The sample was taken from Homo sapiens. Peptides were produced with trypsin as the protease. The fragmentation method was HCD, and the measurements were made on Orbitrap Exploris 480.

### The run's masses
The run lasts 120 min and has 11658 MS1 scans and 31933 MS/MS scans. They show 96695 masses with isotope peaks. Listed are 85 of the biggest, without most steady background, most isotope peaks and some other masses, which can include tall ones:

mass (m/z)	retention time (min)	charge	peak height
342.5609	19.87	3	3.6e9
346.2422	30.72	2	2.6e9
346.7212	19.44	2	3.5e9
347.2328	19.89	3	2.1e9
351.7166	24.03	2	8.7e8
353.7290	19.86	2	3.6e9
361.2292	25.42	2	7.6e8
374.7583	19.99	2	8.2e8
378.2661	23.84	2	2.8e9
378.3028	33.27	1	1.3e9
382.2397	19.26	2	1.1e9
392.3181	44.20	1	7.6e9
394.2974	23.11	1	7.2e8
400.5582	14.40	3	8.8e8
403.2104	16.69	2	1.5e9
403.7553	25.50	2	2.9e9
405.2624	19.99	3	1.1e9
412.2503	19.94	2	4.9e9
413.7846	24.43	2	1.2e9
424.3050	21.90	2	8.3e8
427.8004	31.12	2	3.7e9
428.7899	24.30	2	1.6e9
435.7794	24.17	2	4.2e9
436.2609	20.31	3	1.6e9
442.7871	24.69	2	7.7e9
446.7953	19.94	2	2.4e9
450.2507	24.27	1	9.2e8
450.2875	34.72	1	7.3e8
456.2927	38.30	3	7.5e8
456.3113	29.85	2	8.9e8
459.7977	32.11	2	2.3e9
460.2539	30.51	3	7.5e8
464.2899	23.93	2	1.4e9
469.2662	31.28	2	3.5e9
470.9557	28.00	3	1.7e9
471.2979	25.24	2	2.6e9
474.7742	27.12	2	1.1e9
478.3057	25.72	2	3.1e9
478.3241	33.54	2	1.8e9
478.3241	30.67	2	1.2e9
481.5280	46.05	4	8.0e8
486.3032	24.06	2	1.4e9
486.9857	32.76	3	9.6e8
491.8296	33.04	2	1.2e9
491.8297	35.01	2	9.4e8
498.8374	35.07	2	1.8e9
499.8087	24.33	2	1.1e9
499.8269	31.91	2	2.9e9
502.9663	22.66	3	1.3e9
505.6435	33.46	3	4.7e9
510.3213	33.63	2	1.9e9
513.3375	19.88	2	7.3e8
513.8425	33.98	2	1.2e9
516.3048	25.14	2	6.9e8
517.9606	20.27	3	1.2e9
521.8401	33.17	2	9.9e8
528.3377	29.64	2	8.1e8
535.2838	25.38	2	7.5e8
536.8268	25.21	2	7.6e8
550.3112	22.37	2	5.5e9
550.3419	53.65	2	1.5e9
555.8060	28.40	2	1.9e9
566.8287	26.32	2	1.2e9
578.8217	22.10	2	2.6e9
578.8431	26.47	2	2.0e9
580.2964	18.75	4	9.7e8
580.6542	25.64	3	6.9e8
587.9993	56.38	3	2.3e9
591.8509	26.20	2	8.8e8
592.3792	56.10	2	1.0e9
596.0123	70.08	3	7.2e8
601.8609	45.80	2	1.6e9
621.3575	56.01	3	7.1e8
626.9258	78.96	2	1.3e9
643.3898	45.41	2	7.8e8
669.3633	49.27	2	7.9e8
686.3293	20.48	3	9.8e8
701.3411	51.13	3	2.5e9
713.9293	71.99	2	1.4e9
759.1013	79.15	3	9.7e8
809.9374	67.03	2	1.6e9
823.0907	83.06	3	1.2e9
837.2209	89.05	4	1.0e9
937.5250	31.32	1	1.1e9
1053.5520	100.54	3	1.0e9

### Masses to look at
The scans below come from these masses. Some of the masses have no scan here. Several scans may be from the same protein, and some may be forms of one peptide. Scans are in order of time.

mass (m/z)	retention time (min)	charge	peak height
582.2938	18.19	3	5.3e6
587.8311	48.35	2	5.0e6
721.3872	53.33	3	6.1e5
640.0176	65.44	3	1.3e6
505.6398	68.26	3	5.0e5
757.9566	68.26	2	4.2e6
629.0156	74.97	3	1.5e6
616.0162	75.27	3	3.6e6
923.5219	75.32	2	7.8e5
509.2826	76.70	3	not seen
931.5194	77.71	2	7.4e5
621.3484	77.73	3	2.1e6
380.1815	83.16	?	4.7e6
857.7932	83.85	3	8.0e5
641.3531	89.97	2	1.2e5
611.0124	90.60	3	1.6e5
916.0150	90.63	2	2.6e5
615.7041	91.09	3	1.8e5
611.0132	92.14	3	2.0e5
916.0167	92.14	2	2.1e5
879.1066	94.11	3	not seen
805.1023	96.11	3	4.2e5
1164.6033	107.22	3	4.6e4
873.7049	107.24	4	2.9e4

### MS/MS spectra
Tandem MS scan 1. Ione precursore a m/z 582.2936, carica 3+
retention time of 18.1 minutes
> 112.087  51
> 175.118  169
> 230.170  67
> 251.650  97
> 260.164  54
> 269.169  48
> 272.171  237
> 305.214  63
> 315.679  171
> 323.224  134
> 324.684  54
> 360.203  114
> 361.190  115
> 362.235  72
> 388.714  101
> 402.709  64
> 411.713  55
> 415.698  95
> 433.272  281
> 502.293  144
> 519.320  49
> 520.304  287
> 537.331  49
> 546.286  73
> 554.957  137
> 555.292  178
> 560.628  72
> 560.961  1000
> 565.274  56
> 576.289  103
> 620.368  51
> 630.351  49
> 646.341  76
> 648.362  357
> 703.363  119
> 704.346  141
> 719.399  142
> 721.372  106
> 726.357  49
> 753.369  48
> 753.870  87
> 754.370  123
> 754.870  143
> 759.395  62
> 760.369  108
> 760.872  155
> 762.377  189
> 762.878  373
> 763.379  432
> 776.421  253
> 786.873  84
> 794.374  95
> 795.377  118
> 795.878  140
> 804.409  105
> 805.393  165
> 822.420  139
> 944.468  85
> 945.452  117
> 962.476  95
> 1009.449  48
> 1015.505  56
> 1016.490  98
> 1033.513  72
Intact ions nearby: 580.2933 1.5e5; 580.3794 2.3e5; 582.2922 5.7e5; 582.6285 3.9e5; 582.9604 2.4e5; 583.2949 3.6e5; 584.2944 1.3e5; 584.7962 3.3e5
Best candidate: unknown

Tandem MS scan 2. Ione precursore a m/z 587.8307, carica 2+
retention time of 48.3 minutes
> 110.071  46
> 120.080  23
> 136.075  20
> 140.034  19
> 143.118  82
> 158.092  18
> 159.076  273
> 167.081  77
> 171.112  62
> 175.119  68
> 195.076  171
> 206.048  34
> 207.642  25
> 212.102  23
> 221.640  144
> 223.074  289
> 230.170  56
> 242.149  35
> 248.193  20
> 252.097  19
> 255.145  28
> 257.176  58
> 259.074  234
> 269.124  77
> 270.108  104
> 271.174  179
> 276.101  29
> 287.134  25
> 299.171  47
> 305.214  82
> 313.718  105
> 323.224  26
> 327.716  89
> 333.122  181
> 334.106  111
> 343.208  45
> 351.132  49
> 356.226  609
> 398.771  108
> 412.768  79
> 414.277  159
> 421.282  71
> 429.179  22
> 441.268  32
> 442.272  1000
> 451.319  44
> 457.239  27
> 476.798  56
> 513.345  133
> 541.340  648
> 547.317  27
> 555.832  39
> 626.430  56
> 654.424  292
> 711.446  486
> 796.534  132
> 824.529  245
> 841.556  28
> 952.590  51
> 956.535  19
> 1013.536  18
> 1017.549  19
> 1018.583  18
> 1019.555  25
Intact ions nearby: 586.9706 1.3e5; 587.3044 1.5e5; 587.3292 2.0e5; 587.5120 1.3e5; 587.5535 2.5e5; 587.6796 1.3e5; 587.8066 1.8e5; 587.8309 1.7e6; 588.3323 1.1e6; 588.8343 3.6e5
Best candidate: [TMTpro]-HVIGLQM[Oxidation]G (almost certain)
Annotation: b1 (442.272), b2 (541.340), b4²⁺ (356.226), b4 (711.446), b3 (654.424), y2 (223.074), y2-CH4SO (159.076), b5 (824.529), y3-H2O (333.122), a1 (414.277), a2 (513.345), a5 (796.534), y3-NH3 (334.106), internal IG-CO (143.118), whole tag (305.214), b5²⁺ (412.768), internal IG (171.112), a3 (626.430), b6²⁺ (476.798), b6 (952.590), y3 (351.132), internal GLQ (299.171), imm. H (110.071), parent-CH4SO²⁺ (555.832), internal LQ (242.149), internal QM[Oxidation] (276.101), y5-CH4SO (457.239), y3-CH4SO (287.134)

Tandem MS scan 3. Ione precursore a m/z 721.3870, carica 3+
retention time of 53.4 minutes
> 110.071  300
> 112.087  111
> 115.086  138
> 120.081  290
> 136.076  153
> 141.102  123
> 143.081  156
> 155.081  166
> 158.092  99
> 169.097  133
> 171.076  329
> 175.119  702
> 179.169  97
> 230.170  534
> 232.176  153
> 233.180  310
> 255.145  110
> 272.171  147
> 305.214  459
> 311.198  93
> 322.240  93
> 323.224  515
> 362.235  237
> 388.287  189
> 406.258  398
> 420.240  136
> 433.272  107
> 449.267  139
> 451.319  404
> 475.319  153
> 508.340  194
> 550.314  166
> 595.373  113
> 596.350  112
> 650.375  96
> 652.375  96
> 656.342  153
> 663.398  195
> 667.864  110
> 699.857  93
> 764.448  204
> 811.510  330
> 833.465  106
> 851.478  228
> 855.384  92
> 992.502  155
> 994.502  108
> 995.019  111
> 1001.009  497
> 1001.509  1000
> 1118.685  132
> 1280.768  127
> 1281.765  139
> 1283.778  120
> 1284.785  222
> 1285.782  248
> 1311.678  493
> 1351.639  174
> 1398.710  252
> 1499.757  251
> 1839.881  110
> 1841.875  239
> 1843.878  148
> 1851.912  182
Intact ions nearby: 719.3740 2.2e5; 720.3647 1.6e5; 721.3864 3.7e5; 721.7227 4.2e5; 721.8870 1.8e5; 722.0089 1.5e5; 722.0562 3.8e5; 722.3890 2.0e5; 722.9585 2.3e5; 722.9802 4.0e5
Best candidate: [TMTpro]-GSTLTSPC[Carbamidomethyl]QDFGK[TMTpro]R (almost certain)
Annotation: y1 (175.119), y8 (1311.678), whole tag (305.214), y4²⁺ (406.258), y4 (811.510), imm. F (120.081), y9 (1398.710), y10 (1499.757), b1 (362.235), b6 (851.478), b5 (764.448), b4 (663.398), b10 (1351.639), b3 (550.314), y8²⁺ (656.342), b2 (449.267), imm. R-NH3 (112.087), b6-H2O (833.465), y1-NH3 (158.092), y9²⁺ (699.857)

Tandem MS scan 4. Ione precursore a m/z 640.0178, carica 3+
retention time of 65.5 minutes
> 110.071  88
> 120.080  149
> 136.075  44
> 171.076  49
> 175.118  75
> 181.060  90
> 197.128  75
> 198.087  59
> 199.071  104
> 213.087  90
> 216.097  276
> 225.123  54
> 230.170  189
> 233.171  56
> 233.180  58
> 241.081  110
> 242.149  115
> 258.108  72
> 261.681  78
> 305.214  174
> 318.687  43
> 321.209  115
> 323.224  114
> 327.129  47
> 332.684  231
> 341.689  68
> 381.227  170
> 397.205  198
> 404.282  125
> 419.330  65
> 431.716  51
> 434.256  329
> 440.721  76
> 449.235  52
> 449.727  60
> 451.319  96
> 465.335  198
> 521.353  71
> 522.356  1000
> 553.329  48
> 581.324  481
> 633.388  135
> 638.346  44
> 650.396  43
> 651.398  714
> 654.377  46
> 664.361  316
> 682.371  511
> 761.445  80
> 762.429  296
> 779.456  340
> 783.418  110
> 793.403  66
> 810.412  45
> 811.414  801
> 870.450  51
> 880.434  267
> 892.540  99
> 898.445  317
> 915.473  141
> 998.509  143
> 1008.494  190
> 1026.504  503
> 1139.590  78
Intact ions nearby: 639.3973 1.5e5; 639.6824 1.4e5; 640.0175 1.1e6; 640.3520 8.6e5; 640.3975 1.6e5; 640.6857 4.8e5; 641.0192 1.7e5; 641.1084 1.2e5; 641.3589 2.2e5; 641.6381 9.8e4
Best candidate: unknown

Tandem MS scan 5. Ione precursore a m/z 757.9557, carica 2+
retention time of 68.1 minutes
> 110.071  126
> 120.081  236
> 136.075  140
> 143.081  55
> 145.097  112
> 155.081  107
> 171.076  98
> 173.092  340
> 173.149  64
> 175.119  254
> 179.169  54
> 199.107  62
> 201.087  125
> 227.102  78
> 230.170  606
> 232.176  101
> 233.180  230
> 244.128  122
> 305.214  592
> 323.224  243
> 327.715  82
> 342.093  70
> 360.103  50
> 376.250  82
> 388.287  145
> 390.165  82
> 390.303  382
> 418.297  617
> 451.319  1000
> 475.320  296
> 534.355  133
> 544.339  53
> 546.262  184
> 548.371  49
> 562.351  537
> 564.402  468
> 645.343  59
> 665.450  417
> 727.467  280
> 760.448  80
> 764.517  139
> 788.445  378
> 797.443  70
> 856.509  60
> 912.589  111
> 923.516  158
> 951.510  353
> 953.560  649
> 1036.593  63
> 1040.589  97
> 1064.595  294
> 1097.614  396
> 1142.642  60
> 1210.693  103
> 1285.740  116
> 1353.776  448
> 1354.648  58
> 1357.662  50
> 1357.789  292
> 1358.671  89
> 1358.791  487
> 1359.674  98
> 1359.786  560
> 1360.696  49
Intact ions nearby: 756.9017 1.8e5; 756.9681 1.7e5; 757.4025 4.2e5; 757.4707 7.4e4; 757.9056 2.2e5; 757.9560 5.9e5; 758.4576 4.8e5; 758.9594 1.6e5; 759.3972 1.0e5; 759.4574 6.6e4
Best candidate: [TMTpro]-IGSPEYIK[TMTpro] (almost certain)
Annotation: y1 (451.319), y5 (953.560), b1 (418.297), whole tag (305.214), b3 (562.351), y2 (564.402), y7 (1097.614), a1 (390.303), b5 (788.445), b6 (951.510), b2 (475.320), b7 (1064.595), y3 (727.467), a6 (923.516), imm. Y (136.075), a3 (534.355), y6 (1040.589), internal PEY (390.165), a5 (760.448), internal PE (227.102), a7 (1036.593), internal PE-CO (199.107), y4 (856.509), b3-H2O (544.339)

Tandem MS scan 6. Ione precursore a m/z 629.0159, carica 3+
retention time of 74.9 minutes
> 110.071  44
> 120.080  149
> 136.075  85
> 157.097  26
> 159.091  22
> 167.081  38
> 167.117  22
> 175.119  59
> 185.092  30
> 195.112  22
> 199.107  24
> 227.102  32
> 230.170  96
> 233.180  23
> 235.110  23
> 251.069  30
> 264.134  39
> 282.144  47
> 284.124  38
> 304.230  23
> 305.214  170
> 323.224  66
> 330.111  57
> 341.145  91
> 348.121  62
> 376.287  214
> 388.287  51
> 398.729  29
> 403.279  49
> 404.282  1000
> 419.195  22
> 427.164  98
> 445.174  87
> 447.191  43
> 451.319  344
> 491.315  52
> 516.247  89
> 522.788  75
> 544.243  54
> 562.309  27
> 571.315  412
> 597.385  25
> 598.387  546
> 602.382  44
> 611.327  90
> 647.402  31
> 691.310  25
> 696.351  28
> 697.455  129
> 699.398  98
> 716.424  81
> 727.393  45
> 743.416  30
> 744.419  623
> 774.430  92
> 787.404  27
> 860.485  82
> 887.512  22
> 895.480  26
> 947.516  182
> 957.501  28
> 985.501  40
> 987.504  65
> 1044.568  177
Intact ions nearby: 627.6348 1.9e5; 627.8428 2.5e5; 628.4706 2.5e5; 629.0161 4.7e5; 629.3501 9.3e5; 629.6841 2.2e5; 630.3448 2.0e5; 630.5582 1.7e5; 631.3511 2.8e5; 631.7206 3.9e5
Best candidate: [TMTpro]-VPENPPSM[Dioxidation]VFK[TMTpro] (highly likely)
Annotation: b1 (404.282), b4 (744.419), y2 (598.387), y7²⁺ (571.315), y1 (451.319), a1 (376.287), y5 (947.516), y6 (1044.568), whole tag (305.214), imm. F (120.080), y3 (697.455), internal PEN (341.145), internal PPSM[Dioxidation] (445.174), y4 (860.485), a4 (716.424), y6²⁺ (522.788), internal PSM[Dioxidation] (348.121), internal PSM[Dioxidation]-H2O (330.111), internal PPSM[Dioxidation]V (544.243), internal PPS (282.144), b4-NH3 (727.393), a3 (602.382), internal PSM[Dioxidation]V (447.191), internal PPS-H2O (264.134), internal PS-H2O (167.081), internal PE (227.102), internal PS (185.092), internal SM[Dioxidation] (251.069), y7-H2O²⁺ (562.309), internal PS-CO (157.097), internal PPSM[Dioxidation]VF (691.310), internal PE-CO (199.107), internal PP (195.112), internal PP-CO (167.117)

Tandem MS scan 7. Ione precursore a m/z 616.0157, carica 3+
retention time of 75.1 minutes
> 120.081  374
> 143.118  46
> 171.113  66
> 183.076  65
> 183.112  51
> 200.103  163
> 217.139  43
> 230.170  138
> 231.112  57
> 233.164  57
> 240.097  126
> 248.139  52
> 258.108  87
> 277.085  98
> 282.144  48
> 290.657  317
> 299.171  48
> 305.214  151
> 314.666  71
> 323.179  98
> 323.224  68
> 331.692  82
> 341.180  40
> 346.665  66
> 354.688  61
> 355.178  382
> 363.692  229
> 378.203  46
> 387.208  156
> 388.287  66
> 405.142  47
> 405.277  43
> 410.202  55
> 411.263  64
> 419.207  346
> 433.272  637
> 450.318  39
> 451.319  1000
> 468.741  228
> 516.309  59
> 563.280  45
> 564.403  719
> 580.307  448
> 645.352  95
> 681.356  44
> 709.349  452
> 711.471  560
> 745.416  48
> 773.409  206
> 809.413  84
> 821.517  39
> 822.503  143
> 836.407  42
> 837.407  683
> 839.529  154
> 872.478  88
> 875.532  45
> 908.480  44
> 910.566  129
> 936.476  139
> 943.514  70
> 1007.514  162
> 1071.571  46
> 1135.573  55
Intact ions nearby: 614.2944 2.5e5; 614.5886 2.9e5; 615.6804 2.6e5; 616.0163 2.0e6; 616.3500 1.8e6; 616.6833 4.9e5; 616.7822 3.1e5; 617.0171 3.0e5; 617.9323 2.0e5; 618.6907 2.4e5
Best candidate: [TMTpro]-QM[Oxidation]EQVAQFLK[TMTpro] (almost certain)
Annotation: y1 (451.319), y2 (564.403), b4 (837.407), b1 (433.272), y3 (711.471), b3 (709.349), b2 (580.307), imm. F (120.081), b4-CH4SO (773.409), internal AQ (200.103), b6 (1007.514), y4 (839.529), whole tag (305.214), y4-NH3 (822.503), b5 (936.476), y5 (910.566), internal EQ-H2O (240.097), internal M[Oxidation]E (277.085), b3-CH4SO (645.352), b5-CH4SO (872.478), internal EQ (258.108), a4 (809.413), b6-CH4SO (943.514), internal VA (171.113), b2-CH4SO (516.309), b7 (1135.573), internal QVA (299.171), internal M[Oxidation]EQ (405.142), internal VA-CO (143.118), b7-CH4SO (1071.571), b2-NH3 (563.280), a5 (908.480), a3 (681.356), a1 (405.277), y4-H2O (821.517)

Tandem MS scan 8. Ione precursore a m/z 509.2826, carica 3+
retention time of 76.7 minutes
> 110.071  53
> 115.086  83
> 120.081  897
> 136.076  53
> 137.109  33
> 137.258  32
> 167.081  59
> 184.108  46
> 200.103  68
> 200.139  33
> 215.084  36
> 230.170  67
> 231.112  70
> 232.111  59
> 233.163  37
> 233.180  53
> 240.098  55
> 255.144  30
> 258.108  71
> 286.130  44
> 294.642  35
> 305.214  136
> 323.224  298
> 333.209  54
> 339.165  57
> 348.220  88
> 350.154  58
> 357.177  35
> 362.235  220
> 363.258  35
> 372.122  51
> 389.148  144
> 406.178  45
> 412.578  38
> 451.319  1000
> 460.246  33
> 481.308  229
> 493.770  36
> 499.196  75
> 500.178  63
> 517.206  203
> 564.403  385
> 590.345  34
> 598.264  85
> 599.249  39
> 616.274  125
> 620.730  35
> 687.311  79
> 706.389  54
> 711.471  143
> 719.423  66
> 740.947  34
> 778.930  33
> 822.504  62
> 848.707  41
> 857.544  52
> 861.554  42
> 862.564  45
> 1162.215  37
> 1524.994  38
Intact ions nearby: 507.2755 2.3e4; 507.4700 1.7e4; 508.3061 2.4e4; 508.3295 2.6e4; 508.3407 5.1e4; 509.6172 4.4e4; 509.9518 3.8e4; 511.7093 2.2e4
Compared with scan 7, the neutral mass is about 320.20 Da lighter. Shared peaks include scan 7's y1, y2 and y3. Shifted by that mass: that scan's b3 to 389.148, b4 to 517.206, b5 to 616.274, b6 to 687.311.
Best candidate: QMEQVAQFLK[TMTpro] (highly likely)
Annotation: y1 (451.319), imm. F (120.081), y2 (564.403), b4 (517.206), b3 (389.148), y3 (711.471), whole tag (305.214), b5 (616.274), b5-H2O (598.264), b6 (687.311), b4-H2O (499.196), internal EQ (258.108), internal AQ (200.103), b4-NH3 (500.178), y4-NH3 (822.504), a2 (232.111), internal EQV-H2O (339.165), internal EQ-H2O (240.098), b3-NH3 (372.122), b5-NH3 (599.249), internal EQV (357.177)

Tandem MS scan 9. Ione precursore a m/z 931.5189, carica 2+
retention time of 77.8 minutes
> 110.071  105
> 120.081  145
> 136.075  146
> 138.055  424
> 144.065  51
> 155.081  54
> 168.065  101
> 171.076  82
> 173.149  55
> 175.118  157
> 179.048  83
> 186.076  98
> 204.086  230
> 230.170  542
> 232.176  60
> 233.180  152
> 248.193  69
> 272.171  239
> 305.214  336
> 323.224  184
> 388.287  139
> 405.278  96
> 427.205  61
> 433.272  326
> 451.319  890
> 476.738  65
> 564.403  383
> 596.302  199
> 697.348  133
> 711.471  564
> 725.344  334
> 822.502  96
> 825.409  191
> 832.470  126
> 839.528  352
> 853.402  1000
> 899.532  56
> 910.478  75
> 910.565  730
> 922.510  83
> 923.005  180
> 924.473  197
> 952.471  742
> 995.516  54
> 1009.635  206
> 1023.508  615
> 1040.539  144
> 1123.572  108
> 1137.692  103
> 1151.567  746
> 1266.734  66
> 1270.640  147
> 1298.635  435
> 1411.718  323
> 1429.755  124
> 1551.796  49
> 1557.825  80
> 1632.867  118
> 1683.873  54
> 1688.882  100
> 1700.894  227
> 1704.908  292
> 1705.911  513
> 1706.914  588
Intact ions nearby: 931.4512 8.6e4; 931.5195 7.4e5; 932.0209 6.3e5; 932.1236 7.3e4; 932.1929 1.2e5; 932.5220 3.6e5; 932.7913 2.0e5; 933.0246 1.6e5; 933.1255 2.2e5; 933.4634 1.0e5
Relative to scan 8, the neutral mass is about 336.20 Da heavier. The peaks in common include that scan's y1, y2 and y3. Moved by the same mass: scan 8's b3 to 725.344, b4 to 853.402, b5 to 952.471, b6 to 1023.508.
Best candidate: [TMTpro]-QM[Dioxidation]EQVAQFLK[TMTpro] (highly likely)
Annotation: b4 (853.402), y1 (451.319), b7 (1151.567), b5 (952.471), y5 (910.565), b6 (1023.508), y3 (711.471), b8 (1298.635), y2 (564.403), y4 (839.528), whole tag (305.214), b3 (725.344), b1 (433.272), b9 (1411.718), y6 (1009.635), b2 (596.302), a5 (924.473), a4 (825.409), parent-NH3²⁺ (923.005), a8 (1270.640), imm. F (120.081), a3 (697.348), y9 (1429.755), a7 (1123.572), y7 (1137.692), a1 (405.278), y4-NH3 (822.502), parent-H2O²⁺ (922.510), y8 (1266.734), a6 (995.516)

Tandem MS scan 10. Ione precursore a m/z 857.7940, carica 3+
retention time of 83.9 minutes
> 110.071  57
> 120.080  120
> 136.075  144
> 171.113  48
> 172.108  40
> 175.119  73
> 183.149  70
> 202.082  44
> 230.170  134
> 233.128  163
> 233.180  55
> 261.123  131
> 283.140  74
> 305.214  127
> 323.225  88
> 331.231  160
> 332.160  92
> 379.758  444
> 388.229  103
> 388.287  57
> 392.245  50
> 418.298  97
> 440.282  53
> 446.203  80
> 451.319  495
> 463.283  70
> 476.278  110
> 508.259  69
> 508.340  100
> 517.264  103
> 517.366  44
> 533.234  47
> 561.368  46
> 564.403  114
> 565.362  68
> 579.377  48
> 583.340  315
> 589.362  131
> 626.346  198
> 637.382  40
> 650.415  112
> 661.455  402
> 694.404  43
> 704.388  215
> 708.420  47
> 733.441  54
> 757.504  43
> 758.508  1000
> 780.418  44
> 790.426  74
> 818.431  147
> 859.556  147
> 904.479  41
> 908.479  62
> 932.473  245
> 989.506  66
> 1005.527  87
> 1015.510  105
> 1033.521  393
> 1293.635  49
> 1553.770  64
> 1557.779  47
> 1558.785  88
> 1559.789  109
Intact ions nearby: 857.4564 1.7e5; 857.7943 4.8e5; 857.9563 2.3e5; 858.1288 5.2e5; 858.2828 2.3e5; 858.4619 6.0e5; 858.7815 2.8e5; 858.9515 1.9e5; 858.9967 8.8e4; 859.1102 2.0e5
Best candidate: [TMTpro]-GNIDNNTPYANSFTPPIK[TMTpro] (almost certain)
Annotation: y4 (758.508), y1 (451.319), y4²⁺ (379.758), y3 (661.455), b7 (1033.521), b6 (932.473), b4 (704.388), internal PY-CO (233.128), y3²⁺ (331.231), b5 (818.431), y5 (859.556), imm. Y (136.075), internal PY (261.123), b3 (589.362), whole tag (305.214), imm. F (120.080), y2 (564.403), b2 (476.278), b7-H2O (1015.510), internal PYA (332.160), a7 (1005.527), internal PYAN (446.203), b9 (1293.635), internal PYANS (533.234), a3 (561.368), internal NS (202.082), a6 (904.479)

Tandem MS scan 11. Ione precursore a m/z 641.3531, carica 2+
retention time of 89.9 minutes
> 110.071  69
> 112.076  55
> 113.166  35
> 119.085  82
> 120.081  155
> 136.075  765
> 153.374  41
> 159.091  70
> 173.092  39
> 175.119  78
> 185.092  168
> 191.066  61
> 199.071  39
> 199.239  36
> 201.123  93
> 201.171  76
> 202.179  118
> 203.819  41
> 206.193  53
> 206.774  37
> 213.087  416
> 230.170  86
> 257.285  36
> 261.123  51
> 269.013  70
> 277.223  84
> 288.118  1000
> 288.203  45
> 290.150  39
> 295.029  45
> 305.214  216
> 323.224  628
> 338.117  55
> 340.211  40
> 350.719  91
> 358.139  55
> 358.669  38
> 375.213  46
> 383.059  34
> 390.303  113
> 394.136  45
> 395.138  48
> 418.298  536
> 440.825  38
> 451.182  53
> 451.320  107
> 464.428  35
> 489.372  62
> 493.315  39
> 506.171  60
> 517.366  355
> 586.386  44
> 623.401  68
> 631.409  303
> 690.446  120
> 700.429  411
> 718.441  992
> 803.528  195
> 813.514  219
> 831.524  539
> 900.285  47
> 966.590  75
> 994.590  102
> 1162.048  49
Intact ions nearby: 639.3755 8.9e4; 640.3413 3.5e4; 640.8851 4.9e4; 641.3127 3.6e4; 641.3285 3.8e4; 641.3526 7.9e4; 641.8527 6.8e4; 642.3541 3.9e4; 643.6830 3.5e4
Best candidate: [TMTpro]-LVNSLYPDG (almost certain)
Annotation: y3 (288.118), b4 (718.441), imm. Y (136.075), b5 (831.524), b1 (418.298), internal PD (213.087), b4-H2O (700.429), b2 (517.366), b3 (631.409), b5-H2O (813.514), whole tag (305.214), a5 (803.528), internal PD-CO (185.092), a4 (690.446), a1 (390.303), b6 (994.590), internal SL (201.123), a6 (966.590), a2 (489.372), y2 (191.066), y4 (451.182), internal YP (261.123)

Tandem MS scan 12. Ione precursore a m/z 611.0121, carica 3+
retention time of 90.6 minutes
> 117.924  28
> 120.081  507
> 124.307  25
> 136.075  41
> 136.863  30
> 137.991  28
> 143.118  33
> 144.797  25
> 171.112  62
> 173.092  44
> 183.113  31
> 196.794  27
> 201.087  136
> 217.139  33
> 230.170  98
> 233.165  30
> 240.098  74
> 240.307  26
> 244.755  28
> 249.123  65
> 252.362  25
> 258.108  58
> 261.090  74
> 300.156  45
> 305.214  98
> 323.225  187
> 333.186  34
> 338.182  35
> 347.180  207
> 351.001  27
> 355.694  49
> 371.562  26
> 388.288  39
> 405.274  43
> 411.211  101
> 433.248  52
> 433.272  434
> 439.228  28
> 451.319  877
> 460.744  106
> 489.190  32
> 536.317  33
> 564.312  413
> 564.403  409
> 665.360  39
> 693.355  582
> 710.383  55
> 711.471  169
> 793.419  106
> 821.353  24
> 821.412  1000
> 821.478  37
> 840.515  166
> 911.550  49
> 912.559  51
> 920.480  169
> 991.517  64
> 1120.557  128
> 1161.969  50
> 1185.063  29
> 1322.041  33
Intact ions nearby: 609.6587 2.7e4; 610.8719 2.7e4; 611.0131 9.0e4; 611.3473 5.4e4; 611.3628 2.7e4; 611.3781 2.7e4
Against scan 8, this peptide measures about 305.19 Da heavier. Shared peaks include that scan's y1, y2 and y3.
Best candidate: [TMTpro]-QMEQVAQ[Deamidated]FLK[TMTpro] (almost certain)
Annotation: b4 (821.412), y1 (451.319), b3 (693.355), imm. F (120.081), b1 (433.272), b2 (564.312), y2 (564.403), b5 (920.480), y3 (711.471), y4 (840.515), internal AQ[Deamidated] (201.087), b7 (1120.557), a4 (793.419), whole tag (305.214), internal EQ-H2O (240.098), internal ME (261.090), b6 (991.517), internal VA (171.112), internal EQ (258.108), y5 isotope (912.559), y5 (911.550), internal VAQ[Deamidated] (300.156), internal AQ[Deamidated]-CO (173.092), a1 (405.274), a3 (665.360), a2 (536.317), internal VA-CO (143.118)

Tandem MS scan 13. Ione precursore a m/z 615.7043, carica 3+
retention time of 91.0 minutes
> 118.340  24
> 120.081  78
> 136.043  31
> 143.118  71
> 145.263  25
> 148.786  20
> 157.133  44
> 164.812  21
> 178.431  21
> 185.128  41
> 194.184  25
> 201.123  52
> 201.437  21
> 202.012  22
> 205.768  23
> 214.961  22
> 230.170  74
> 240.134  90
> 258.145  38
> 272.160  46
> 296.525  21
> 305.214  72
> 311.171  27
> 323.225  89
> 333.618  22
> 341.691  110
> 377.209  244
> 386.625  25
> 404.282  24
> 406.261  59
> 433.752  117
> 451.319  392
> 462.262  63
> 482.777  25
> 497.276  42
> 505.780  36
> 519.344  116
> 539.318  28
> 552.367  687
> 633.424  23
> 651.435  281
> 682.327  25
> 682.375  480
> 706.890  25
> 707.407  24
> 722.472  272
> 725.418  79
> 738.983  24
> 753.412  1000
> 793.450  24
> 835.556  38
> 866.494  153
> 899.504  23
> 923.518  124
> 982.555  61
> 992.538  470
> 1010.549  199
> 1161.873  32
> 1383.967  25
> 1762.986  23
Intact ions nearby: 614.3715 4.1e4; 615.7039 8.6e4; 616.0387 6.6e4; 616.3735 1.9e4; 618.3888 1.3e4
Best candidate: [TMTpro]-TLM[Dioxidation]ALGSLAVTK[TMTpro] (highly likely)
Annotation: b4 (753.412), y2 (552.367), b3 (682.375), b7-H2O (992.538), y1 (451.319), y3 (651.435), y4 (722.472), b7 (1010.549), b5 (866.494), b6 (923.518), b2 (519.344), internal LGS-H2O (240.134), a4 (725.418), whole tag (305.214), a7 (982.555), b1 (406.261), internal SL (201.123), internal SLA (272.160), internal AL-CO (157.133), internal AL (185.128), y5 (835.556), internal LGS (258.145), y3-H2O (633.424)

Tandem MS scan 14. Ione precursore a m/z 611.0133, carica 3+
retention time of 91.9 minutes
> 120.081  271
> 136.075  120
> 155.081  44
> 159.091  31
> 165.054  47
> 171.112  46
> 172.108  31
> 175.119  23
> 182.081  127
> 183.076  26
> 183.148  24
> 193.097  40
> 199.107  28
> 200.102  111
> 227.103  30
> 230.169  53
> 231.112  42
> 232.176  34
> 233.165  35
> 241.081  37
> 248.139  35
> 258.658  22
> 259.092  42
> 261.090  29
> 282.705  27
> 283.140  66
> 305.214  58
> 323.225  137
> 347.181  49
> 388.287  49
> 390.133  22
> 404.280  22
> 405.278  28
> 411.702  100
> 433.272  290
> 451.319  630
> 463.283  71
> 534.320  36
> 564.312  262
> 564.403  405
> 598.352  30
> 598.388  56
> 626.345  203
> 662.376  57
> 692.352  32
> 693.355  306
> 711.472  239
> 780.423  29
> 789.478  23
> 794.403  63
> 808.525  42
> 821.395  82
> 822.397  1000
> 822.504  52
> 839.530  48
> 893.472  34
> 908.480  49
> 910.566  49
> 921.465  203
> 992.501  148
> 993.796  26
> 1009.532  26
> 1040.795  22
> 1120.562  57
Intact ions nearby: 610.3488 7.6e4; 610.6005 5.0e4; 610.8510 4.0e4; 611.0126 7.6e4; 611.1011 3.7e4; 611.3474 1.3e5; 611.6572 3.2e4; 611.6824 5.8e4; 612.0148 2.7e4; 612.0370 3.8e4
The same precursor as scan 12. A modification may sit on another residue here, which would move the fragments between the two sites. Recurring here: that scan's b1, b2, b3, b7, y1, y2 and y3.
Best candidate: [TMTpro]-QMEQ[Deamidated]VAQFLK[TMTpro] (almost certain)
Annotation: b4 (822.397), y1 (451.319), y2 (564.403), b3 (693.355), b1 (433.272), imm. F (120.081), b2 (564.312), y3 (711.472), b5 (921.465), b6 (992.501), internal AQ (200.102), a4 (794.403), whole tag (305.214), b7 (1120.562), y4-NH3 (822.504), y5 (910.566), y4 (839.530), internal VA (171.112), internal EQ[Deamidated] (259.092), internal EQ[Deamidated]-H2O (241.081), a5 (893.472), internal AQ-CO (172.108), internal ME (261.090), a1 (405.278), y2²⁺ (282.705), internal MEQ[Deamidated] (390.133)

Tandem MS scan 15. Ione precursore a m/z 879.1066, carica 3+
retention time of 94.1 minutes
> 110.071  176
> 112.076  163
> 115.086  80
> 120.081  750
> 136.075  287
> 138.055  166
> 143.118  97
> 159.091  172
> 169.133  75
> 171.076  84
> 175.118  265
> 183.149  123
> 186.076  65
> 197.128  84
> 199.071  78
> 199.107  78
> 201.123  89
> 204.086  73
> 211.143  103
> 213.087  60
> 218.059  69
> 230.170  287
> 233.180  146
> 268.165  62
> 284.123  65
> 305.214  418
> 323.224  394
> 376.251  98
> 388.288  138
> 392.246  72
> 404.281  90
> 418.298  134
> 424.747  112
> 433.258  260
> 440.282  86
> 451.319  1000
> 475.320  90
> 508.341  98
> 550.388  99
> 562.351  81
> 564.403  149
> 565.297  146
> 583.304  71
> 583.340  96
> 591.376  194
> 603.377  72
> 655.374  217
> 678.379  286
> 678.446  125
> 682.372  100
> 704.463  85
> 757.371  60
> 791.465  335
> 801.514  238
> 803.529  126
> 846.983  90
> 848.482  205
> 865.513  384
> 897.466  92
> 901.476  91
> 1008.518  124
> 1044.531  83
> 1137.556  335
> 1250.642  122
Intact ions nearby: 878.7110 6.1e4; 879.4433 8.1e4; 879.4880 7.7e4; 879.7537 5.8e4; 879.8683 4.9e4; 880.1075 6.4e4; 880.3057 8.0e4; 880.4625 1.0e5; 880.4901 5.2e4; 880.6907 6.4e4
Best candidate: [TMTpro]-MELLGC[Carbamidomethyl]ELSGC[Carbamidomethyl]SEPLGM[Oxidation]K[TMTpro] (almost certain)
Annotation: y1 (451.319), whole tag (305.214), y5 (865.513), b4 (791.465), b7 (1137.556), b3 (678.379), y5²⁺ (433.258), y5-CH4SO (801.514), y3 (655.374), b5 (848.482), y3-CH4SO (591.376), b2 (565.297), b6 (1008.518), b8 (1250.642), y5-NH3²⁺ (424.747), y4-CH4SO (704.463), internal PLG (268.165)

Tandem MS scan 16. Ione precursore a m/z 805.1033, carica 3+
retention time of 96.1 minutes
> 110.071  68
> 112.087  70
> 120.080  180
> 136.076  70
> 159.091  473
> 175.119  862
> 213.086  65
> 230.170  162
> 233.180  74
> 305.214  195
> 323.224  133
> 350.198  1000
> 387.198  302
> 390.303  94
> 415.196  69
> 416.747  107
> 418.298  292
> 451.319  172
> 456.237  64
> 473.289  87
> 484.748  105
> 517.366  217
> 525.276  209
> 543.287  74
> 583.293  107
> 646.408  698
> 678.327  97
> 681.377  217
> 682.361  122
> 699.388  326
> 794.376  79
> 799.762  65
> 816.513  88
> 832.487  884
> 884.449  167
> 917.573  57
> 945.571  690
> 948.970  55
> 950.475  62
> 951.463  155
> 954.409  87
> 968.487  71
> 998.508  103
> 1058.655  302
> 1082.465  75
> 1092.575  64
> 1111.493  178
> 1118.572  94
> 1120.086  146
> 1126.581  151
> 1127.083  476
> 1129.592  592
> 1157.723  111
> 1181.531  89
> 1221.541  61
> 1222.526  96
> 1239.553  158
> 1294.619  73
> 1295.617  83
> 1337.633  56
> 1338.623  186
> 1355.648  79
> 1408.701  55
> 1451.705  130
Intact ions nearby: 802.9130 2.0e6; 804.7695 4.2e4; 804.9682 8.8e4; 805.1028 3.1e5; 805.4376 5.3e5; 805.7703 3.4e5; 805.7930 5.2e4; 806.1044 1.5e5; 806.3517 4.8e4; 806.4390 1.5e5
Best candidate: [TMTpro]-LVEWIIVQC[Carbamidomethyl]GPDVGRPDR (almost certain)
Annotation: y6²⁺ (350.198), b4 (832.487), y1 (175.119), b3 (646.408), b5 (945.571), imm. W (159.091), y6 (699.388), y3 (387.198), b6 (1058.655), b1 (418.298), y6-H2O (681.377), b2 (517.366), internal PDVGR (525.276), whole tag (305.214), y12-NH3 (1338.623), y10-NH3 (1111.493), y15²⁺ (884.449), y11-NH3 (1239.553), y9-NH3 (951.463), b17²⁺ (1120.086), y13-NH3 (1451.705), y6-NH3 (682.361), b7 (1157.723), y5-NH3 (583.293), y9²⁺ (484.748), y17²⁺ (998.508), y12²⁺ (678.327), a1 (390.303), y12 (1355.648), y9 (968.487), imm. R-NH3 (112.087), internal VEW (415.196), internal PD (213.086), y8²⁺ (456.237), y9-H2O (950.475), a5 (917.573), y12-H2O (1337.633), y16²⁺ (948.970)

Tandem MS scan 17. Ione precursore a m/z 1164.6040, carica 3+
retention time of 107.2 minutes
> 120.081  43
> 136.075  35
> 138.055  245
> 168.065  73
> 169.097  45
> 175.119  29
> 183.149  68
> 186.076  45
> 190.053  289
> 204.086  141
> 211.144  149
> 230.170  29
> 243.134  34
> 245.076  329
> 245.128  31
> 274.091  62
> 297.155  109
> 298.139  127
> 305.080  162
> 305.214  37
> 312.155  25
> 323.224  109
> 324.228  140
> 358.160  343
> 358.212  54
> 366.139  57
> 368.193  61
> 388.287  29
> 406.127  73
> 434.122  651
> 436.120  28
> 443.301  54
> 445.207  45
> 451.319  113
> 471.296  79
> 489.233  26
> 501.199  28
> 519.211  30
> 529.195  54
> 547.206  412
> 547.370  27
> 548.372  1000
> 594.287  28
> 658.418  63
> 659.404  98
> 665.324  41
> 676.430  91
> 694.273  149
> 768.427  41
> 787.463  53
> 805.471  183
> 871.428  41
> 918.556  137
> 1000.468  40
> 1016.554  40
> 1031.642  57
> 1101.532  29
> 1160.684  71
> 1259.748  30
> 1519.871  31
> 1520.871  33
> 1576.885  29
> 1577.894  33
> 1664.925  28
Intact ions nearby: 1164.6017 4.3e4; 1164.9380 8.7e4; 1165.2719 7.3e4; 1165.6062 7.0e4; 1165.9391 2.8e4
Best candidate: [Acetyl]-M[Oxidation]DELFPLIFPAEPAQASGPYVEIIEQPK[TMTpro] (almost certain)
Annotation: y2 (548.372), b3 (434.122), b4 (547.206), internal DEL (358.160), internal DE (245.076), b1 (190.053), y4 (805.471), b2 (305.080), internal PL (211.144), b5 (694.273), internal PLI (324.228), y5 (918.556), internal PAE (298.139), y1 (451.319), internal PAQ (297.155), y3-NH3 (659.404), y3 (676.430), internal LFPL (471.296), a3 (406.127), y7 (1160.684), internal PL-CO (183.149), y3-H2O (658.418), internal PAQA (368.193), y6 (1031.642), b4-H2O (529.195), internal LFP (358.212), y4-H2O (787.463), internal FPAE (445.207), internal PA (169.097), imm. F (120.081), whole tag (305.214), imm. Y (136.075), internal EL (243.134), y10 isotope (1520.871), y11 isotope (1577.894), internal FP (245.128), y10 (1519.871), a4 (519.211), y8 (1259.748), y11 (1576.885), internal PAEPAQ (594.287), internal PYVE (489.233)

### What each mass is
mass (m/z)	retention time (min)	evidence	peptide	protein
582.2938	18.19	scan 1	unlabelled	-
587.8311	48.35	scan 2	[TMTpro]-HVIGLQM[Oxidation]G	TAGLN
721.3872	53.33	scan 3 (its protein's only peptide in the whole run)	[TMTpro]-GSTLTSPC[Carbamidomethyl]QDFGK[TMTpro]R	PLEK (rests on one peptide)
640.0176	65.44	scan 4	unlabelled	-
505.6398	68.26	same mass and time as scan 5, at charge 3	[TMTpro]-IGSPEYIK[TMTpro]	EDIL3
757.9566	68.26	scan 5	[TMTpro]-IGSPEYIK[TMTpro]	EDIL3
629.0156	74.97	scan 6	[TMTpro]-VPENPPSM[Dioxidation]VFK[TMTpro]	TAGLN
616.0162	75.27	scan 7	[TMTpro]-QM[Oxidation]EQVAQFLK[TMTpro]	TAGLN
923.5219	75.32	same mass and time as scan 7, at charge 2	[TMTpro]-QM[Oxidation]EQVAQFLK[TMTpro]	TAGLN
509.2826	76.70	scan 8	QMEQVAQFLK[TMTpro]	TAGLN
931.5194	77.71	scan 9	[TMTpro]-QM[Dioxidation]EQVAQFLK[TMTpro]	TAGLN
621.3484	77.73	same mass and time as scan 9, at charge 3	[TMTpro]-QM[Dioxidation]EQVAQFLK[TMTpro]	TAGLN
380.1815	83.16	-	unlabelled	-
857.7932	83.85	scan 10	[TMTpro]-GNIDNNTPYANSFTPPIK[TMTpro]	EDIL3
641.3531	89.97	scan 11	[TMTpro]-LVNSLYPDG	TAGLN
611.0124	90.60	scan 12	[TMTpro]-QMEQVAQ[Deamidated]FLK[TMTpro]	TAGLN
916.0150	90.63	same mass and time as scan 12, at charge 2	[TMTpro]-QMEQVAQ[Deamidated]FLK[TMTpro]	TAGLN
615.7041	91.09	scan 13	[TMTpro]-TLM[Dioxidation]ALGSLAVTK[TMTpro]	TAGLN
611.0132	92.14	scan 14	[TMTpro]-QMEQ[Deamidated]VAQFLK[TMTpro]	TAGLN
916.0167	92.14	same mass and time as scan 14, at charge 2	[TMTpro]-QMEQ[Deamidated]VAQFLK[TMTpro]	TAGLN
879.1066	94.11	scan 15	[TMTpro]-MELLGC[Carbamidomethyl]ELSGC[Carbamidomethyl]SEPLGM[Oxidation]K[TMTpro]	EDIL3
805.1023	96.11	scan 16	[TMTpro]-LVEWIIVQC[Carbamidomethyl]GPDVGRPDR	TAGLN
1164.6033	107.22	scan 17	[Acetyl]-M[Oxidation]DELFPLIFPAEPAQASGPYVEIIEQPK[TMTpro]	RELA
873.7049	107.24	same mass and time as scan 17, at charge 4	[Acetyl]-M[Oxidation]DELFPLIFPAEPAQASGPYVEIIEQPK[TMTpro]	RELA

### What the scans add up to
- Scans 2, 6, 7, 8, 9, 11, 12, 13, 14 and 16: 6 peptides of Transgelin (TAGLN, Q01995). These scans cover residues 30-47, 65-73, 79-99, 129-140 and 173-180 of its 201 residues.
- Scans 5, 10 and 15: 3 peptides of EGF-like repeat and discoidin I-like domain-containing protein 3 (EDIL3, O43854). These scans cover residues 237-244, 273-290 and 309-326 of its 480 residues.